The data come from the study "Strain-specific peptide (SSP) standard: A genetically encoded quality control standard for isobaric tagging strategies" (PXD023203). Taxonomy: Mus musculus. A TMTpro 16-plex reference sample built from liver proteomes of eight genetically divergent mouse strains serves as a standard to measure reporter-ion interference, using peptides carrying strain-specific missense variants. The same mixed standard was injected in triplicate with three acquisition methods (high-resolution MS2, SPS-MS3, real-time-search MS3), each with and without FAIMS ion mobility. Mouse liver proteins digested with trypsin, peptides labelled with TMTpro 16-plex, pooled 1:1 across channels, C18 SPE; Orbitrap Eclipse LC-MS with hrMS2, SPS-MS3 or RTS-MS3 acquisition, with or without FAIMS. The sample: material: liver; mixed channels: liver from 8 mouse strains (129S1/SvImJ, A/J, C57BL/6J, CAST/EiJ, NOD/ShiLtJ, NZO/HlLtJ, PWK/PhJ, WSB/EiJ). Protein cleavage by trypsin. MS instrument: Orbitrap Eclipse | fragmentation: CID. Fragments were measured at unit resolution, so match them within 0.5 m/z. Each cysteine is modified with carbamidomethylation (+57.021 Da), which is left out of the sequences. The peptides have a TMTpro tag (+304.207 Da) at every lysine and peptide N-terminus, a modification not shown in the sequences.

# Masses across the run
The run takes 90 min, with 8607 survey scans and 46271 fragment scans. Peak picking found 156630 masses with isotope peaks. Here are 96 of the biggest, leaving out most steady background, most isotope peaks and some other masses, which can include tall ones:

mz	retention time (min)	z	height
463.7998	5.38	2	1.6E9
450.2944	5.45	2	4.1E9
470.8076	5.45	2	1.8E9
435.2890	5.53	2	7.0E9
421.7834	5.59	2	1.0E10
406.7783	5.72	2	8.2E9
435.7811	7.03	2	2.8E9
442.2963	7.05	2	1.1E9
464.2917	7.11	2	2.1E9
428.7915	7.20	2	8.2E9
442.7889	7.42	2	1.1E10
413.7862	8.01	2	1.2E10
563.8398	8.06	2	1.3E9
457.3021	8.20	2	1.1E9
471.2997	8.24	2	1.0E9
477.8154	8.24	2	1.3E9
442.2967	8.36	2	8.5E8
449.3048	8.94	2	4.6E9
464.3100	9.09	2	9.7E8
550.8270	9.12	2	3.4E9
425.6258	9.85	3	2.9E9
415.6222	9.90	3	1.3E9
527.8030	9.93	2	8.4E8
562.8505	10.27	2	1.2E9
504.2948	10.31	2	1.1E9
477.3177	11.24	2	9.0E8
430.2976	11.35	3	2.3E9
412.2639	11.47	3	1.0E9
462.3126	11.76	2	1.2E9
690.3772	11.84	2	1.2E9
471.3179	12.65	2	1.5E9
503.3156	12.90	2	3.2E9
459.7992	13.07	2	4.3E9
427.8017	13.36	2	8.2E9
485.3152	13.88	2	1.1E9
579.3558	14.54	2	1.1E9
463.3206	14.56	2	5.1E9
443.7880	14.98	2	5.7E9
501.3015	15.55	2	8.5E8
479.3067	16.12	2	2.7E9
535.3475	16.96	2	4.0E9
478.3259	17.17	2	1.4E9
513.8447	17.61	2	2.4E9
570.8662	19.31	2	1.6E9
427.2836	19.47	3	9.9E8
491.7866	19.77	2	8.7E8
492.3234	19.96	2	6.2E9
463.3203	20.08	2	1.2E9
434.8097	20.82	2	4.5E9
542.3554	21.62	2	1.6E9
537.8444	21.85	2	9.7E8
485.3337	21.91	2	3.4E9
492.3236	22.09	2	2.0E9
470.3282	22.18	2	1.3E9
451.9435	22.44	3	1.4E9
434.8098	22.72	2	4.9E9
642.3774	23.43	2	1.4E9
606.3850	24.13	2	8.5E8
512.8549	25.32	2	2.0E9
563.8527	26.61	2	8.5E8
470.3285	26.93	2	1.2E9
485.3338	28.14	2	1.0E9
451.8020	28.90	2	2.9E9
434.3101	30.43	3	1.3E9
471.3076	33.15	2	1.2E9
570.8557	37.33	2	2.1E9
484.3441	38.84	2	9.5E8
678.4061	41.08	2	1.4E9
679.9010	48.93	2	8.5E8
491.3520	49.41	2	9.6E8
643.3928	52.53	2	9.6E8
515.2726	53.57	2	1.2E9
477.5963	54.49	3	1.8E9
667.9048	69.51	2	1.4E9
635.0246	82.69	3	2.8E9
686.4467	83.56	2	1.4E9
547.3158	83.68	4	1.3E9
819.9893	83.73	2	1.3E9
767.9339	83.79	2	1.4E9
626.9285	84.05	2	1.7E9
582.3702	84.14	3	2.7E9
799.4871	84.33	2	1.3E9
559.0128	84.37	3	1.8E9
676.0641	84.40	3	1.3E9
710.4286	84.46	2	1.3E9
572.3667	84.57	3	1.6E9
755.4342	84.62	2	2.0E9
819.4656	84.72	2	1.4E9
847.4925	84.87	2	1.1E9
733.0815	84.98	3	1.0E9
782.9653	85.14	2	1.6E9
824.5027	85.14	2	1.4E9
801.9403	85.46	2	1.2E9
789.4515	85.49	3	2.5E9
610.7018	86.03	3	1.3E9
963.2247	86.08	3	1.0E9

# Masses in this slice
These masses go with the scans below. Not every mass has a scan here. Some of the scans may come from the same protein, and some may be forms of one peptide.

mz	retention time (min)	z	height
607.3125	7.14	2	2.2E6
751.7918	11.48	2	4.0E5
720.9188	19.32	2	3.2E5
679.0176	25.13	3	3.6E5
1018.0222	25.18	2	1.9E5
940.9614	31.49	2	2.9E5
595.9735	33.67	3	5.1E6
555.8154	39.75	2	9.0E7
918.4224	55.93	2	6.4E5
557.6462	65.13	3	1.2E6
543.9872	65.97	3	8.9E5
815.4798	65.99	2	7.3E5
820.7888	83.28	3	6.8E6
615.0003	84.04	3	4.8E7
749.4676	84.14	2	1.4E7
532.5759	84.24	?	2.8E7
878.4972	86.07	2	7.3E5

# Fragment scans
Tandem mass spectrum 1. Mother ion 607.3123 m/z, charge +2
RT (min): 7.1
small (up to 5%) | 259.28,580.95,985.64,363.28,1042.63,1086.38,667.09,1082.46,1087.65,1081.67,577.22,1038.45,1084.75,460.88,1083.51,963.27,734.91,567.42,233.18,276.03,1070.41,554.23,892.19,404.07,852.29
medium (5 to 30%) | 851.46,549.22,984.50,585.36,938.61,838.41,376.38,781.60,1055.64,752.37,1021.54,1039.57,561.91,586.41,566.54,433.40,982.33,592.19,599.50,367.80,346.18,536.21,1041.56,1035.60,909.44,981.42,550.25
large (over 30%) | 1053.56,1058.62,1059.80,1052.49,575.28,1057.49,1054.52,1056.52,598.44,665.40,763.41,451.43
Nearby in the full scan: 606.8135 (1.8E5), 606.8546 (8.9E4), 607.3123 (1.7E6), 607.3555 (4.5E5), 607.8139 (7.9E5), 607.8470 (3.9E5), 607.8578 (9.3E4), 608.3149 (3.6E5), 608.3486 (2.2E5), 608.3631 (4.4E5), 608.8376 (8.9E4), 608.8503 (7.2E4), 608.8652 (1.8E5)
Hits: {"ACESVSTR": "very strong"}
From: Hexokinase-4 (Gck, P52792)
Peaks accounted for:
* 598.44 = precursor-18^2+
* 665.40 = b3
* 851.46 = b5
* 549.22 = y5
* 938.61 = b6
* 838.41 = y7
* 376.38 = b1
* 752.37 = b4
* 1021.54 = b7-18
* 1039.57 = b7
* 346.18 = y3-17
* 536.21 = b2
* 550.25 = y5 iso1
* 259.28 = y2-17
* 363.28 = y3
* 852.29 = b5 iso1

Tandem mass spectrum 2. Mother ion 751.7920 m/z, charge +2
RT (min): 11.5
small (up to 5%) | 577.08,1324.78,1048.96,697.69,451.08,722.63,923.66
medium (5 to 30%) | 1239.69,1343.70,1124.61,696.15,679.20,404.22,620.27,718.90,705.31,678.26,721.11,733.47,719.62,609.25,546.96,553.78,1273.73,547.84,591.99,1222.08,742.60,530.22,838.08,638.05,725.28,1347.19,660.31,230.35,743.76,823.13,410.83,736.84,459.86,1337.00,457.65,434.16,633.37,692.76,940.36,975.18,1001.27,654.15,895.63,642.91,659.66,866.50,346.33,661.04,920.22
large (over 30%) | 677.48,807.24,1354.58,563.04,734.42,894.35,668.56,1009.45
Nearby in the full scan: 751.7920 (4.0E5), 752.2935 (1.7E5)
Hits: {"EEDESDDDNM": "very strong"}
From: Proteasome subunit alpha type-3 (Psma3, O70435)
Peaks accounted for:
* 807.24 = b4
* 563.04 = b2
* 894.35 = b5
* 1009.45 = b6
* 1124.61 = b7
* 696.15 = y6
* 679.20 = y6-17
* 609.25 = y5
* 742.60 = precursor-18^2+
* 660.31 = b3-18
* 434.16 = b1
* 940.36 = y8
* 866.50 = a5

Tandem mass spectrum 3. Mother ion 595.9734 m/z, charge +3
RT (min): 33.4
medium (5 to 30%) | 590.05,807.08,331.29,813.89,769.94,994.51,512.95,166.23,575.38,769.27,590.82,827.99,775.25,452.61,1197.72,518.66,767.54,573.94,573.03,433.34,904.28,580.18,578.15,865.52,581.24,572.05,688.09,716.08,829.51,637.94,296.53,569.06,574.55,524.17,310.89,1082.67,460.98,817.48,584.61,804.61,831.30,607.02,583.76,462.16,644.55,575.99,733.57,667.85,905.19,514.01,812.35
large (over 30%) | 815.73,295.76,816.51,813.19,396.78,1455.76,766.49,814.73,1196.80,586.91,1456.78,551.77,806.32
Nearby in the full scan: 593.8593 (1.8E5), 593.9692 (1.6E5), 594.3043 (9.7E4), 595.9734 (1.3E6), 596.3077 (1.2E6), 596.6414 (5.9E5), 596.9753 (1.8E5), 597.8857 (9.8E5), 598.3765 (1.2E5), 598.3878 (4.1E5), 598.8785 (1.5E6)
Hits: {"FVSQVESDSGDRR": "very strong"}
From: Hexokinase-4 (Gck, P52792)
Peaks accounted for:
* 295.76 = y5^2+
* 396.78 = y7^2+
* 1455.76 = b11
* 766.49 = b4
* 1196.80 = b8
* 1456.78 = b11 iso1
* 806.32 = b12^2+
* 331.29 = y2
* 994.51 = b6
* 166.23 = y2^2+
* 1197.72 = b8 iso1
* 767.54 = b4 iso1
* 433.34 = b5^2+
* 865.52 = b5
* 667.85 = y12^2+

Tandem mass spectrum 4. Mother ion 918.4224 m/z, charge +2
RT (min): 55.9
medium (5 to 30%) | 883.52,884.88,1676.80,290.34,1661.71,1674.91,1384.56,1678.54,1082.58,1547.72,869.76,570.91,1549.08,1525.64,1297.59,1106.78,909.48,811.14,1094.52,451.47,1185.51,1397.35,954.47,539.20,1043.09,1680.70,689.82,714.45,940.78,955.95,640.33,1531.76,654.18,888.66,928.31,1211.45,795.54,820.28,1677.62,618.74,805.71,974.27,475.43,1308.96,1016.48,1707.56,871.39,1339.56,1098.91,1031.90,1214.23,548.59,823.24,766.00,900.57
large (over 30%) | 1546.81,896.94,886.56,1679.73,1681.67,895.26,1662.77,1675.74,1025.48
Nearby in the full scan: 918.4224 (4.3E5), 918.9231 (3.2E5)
Hits: {"FSSQEAASS[+27.9949]FGDDR": "weak", "FSSQEAAS[+27.9949]SFGDDR": "very weak"}
Too few site-determining ions to place the modification firmly.
From: Propionyl-CoA carboxylase alpha chain, mitochondrial (Pcca, Q91ZA3)
Peaks accounted for under the best match:
* 1546.81 = b12
* 1025.48 = b7
* 883.52 = b5
* 290.34 = y2
* 1661.71 = b13
* 1384.56 = y13
* 1082.58 = y10
* 1547.72 = b12 iso1
* 1297.59 = y12
* 909.48 = precursor-18^2+
* 811.14 = y7
* 1094.52 = b8-18
* 954.47 = b6
* 539.20 = b2

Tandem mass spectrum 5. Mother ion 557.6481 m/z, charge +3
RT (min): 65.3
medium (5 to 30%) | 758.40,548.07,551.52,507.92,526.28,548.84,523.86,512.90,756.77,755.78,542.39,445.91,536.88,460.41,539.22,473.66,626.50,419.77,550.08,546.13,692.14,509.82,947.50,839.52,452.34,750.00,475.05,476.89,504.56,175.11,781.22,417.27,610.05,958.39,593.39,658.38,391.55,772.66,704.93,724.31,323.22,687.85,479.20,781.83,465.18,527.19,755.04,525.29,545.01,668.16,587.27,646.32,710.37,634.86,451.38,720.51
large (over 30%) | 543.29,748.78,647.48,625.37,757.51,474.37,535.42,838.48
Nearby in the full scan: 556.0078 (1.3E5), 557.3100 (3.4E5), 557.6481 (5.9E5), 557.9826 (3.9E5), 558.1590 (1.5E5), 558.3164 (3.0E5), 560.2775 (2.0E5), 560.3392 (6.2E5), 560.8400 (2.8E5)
Hits: {"SSPAWGGVVTLHR": "very strong"}
From: Alanyl-tRNA editing protein Aarsd1 (Aarsd1, Q3THG9)
Peaks accounted for:
* 748.78 = b12^2+
* 647.48 = b4
* 625.37 = y5
* 474.37 = b7^2+
* 838.48 = y8
* 526.28 = y4
* 523.86 = b8^2+
* 512.90 = y9^2+
* 445.91 = b6^2+
* 626.50 = y5 iso1
* 419.77 = y8^2+
* 947.50 = b7
* 839.52 = y8 iso1
* 175.11 = y1
* 391.55 = y7^2+
* 724.31 = y6
* 479.20 = b2
* 527.19 = y4 iso1
* 451.38 = a2

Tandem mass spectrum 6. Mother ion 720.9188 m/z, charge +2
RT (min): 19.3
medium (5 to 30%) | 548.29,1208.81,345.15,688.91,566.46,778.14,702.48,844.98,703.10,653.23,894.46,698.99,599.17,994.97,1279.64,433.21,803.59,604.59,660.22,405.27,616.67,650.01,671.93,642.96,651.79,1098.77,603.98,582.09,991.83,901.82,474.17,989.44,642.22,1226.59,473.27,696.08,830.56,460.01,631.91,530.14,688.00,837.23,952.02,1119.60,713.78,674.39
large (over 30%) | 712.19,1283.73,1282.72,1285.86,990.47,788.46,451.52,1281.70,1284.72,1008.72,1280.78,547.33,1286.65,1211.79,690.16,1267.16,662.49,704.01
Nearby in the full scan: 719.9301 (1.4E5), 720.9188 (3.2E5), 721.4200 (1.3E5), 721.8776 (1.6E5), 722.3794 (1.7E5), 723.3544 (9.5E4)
Hits: {"QNGIASDK": "very strong"}
From: Zinc transporter ZIP9 (Slc39a9, Q8BFU1)
Peaks accounted for:
* 712.19 = precursor-18^2+
* 990.47 = b7
* 788.46 = b5
* 451.52 = y1
* 1008.72 = y7
* 547.33 = b2
* 566.46 = y2
* 653.23 = y3
* 894.46 = y6
* 433.21 = b1
* 604.59 = b3
* 405.27 = a1

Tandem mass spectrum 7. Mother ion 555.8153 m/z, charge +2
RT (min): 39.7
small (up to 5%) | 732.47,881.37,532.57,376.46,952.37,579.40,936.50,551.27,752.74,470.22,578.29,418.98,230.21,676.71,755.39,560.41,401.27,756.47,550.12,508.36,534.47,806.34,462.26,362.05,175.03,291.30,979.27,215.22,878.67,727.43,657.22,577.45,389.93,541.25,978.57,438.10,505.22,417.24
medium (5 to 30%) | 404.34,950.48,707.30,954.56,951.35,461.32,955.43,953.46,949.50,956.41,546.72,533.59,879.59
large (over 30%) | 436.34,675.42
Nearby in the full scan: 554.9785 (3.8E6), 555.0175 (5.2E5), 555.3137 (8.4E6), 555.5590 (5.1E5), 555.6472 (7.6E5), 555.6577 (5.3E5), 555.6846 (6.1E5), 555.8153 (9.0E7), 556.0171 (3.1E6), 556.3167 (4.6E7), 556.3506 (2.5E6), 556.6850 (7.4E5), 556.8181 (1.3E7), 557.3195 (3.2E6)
Hits: unidentified

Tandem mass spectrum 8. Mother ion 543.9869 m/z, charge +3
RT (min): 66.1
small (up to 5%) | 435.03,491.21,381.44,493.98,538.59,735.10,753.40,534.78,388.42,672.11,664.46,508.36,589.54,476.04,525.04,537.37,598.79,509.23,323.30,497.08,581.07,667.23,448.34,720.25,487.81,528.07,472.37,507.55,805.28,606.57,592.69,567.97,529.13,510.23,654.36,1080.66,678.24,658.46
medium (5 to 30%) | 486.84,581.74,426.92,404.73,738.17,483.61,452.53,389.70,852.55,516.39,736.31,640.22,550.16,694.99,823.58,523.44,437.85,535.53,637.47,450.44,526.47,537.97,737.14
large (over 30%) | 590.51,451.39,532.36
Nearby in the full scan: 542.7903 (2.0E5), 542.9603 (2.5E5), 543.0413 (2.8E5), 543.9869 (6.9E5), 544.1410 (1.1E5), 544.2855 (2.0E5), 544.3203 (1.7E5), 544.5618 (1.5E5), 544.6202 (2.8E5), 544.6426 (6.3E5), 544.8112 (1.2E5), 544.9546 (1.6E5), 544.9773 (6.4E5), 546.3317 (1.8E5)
Hits: {"YLGDVNNVK": "very strong"}
From: Ectonucleotide pyrophosphatase/phosphodiesterase family member 1 (Enpp1, P06802)
Peaks accounted for:
* 590.51 = b8^2+
* 451.39 = y1
* 426.92 = b5^2+
* 483.61 = b6^2+
* 452.53 = y1 iso1
* 389.70 = y4^2+
* 852.55 = b5
* 753.40 = b4
* 664.46 = y3
* 1080.66 = b7

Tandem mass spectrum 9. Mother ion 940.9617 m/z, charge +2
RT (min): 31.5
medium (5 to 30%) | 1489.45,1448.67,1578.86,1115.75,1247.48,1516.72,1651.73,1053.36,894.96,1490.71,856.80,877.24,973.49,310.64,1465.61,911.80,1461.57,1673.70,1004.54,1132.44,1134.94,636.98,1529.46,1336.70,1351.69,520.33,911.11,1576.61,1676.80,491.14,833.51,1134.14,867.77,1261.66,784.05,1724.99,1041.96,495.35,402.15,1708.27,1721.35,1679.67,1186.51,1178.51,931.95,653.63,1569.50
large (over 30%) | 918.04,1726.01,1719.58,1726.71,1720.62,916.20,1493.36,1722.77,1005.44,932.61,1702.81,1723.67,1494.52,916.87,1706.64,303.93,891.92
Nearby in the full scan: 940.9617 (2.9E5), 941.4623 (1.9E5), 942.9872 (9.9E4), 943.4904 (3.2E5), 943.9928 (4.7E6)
Hits: {"SVT[+27.9949]EQGAELSNEER": "weak", "S[+27.9949]VTEQGAELSNEER": "very weak"}
Too few site-determining ions to place the modification firmly.
From: 14-3-3 protein zeta/delta (Ywhaz, P63101)
Peaks accounted for under the best match:
* 916.20 = b6-18
* 1005.44 = b7
* 1706.64 = b13
* 303.93 = y2
* 1489.45 = y13
* 1448.67 = b11
* 1247.48 = b9
* 877.24 = b5
* 1004.54 = y9
* 1132.44 = y10
* 491.14 = b2
* 1261.66 = y11
* 931.95 = precursor-18^2+

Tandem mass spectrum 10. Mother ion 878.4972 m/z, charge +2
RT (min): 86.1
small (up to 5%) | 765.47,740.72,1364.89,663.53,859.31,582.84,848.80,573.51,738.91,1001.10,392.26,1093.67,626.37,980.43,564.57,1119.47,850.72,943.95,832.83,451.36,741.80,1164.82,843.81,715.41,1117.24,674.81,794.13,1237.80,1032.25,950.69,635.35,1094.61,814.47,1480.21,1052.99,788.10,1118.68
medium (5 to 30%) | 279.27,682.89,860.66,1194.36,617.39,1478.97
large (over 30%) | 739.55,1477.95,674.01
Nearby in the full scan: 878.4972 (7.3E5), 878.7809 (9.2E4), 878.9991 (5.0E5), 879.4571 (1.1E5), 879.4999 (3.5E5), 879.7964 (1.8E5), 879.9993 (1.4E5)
Hits: {"SATVPFASVSLIPY": "strong"}
From: Glucose-6-phosphatase catalytic subunit 1 (G6pc1, P35576)
Peaks accounted for:
* 1477.95 = b12
* 279.27 = y2
* 1478.97 = b12 iso1
* 663.53 = b4
* 1093.67 = y10
* 1094.61 = y10 iso1

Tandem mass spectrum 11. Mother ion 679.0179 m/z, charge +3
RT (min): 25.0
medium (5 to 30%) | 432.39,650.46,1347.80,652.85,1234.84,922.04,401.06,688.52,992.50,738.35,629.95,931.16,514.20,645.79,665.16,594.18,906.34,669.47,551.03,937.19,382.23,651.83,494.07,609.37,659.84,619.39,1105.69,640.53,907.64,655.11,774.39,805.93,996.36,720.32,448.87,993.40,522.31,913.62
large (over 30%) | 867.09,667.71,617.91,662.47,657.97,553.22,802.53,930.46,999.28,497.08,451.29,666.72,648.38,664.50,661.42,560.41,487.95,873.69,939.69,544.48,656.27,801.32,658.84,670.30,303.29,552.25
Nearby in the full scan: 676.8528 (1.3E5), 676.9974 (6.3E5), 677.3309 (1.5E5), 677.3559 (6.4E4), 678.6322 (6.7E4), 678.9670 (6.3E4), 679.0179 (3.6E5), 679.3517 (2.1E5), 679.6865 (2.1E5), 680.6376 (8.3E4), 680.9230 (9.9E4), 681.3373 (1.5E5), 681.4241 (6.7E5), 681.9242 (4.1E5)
Hits: {"TQQTNDIELQQEQR": "very strong"}
From: Beta-mannosidase (Manba, Q8K2I4)
Peaks accounted for:
* 867.09 = b12^2+
* 617.91 = b8^2+
* 662.47 = b3
* 553.22 = b7^2+
* 802.53 = b11^2+
* 930.46 = y7
* 560.41 = y4
* 544.48 = b7-18^2+
* 801.32 = y6
* 303.29 = y2
* 432.39 = y3
* 1347.80 = b9
* 1234.84 = b8
* 922.04 = b13-18^2+
* 688.52 = y5
* 992.50 = b6
* 738.35 = b10^2+
* 931.16 = b13^2+
* 1105.69 = b7
* 993.40 = b6 iso1
* 522.31 = y8^2+

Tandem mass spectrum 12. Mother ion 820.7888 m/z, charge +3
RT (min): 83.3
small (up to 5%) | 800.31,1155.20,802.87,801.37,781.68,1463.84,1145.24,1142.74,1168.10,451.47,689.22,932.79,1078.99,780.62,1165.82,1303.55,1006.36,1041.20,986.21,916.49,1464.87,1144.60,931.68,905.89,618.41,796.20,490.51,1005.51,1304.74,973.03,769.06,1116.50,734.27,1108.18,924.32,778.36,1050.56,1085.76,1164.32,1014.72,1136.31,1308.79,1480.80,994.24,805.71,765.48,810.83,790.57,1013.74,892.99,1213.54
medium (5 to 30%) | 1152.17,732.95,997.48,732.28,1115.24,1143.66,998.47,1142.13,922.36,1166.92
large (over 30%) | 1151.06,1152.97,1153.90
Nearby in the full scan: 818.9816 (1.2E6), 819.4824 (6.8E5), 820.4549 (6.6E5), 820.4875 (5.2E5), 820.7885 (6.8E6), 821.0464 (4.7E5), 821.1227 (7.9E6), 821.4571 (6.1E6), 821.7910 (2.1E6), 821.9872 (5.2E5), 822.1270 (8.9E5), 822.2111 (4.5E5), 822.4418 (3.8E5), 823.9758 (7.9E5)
Hits: {"GQQYTDSFAQVNPLRK": "strong"}
From: glutathione transferase (Gm20441, G3UYJ7)
Peaks accounted for:
* 997.48 = b6
* 732.28 = y10^2+
* 998.47 = b6 iso1
* 1463.84 = y10
* 451.47 = y1
* 689.22 = y9^2+
* 986.21 = y14^2+
* 1464.87 = y10 iso1
* 931.68 = y5
* 618.41 = b3
* 765.48 = b11^2+
* 1013.74 = y6-17
* 1213.54 = b8-18

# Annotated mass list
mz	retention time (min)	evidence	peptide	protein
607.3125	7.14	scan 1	ACESVSTR	Gck
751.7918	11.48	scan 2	EEDESDDDNM	Psma3
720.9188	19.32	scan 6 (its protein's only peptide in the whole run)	QNGIASDK	Slc39a9 (rests on one peptide)
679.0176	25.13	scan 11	TQQTNDIELQQEQR	Manba
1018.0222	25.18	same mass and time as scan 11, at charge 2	TQQTNDIELQQEQR	Manba
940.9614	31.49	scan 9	SVT[+27.9949]EQGAELSNEER (site uncertain)	Ywhaz
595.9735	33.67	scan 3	FVSQVESDSGDRR	Gck
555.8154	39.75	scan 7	unassigned	-
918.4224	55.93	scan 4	FSSQEAASS[+27.9949]FGDDR (site uncertain)	Pcca
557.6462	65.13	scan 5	SSPAWGGVVTLHR	Aarsd1
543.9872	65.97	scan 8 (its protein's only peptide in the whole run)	YLGDVNNVK	Enpp1 (rests on one peptide)
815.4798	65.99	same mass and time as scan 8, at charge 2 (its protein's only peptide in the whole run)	YLGDVNNVK	Enpp1 (rests on one peptide)
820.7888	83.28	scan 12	GQQYTDSFAQVNPLRK	glutathione transferase (G3UYJ7)
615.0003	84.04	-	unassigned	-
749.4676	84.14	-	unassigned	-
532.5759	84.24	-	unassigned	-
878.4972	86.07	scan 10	SATVPFASVSLIPY	G6pc1

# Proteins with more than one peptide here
- Scans 1 and 3: 2 peptides of Hexokinase-4 (Gck, P52792). These scans cover residues 334-346 and 370-377 of its 465 residues.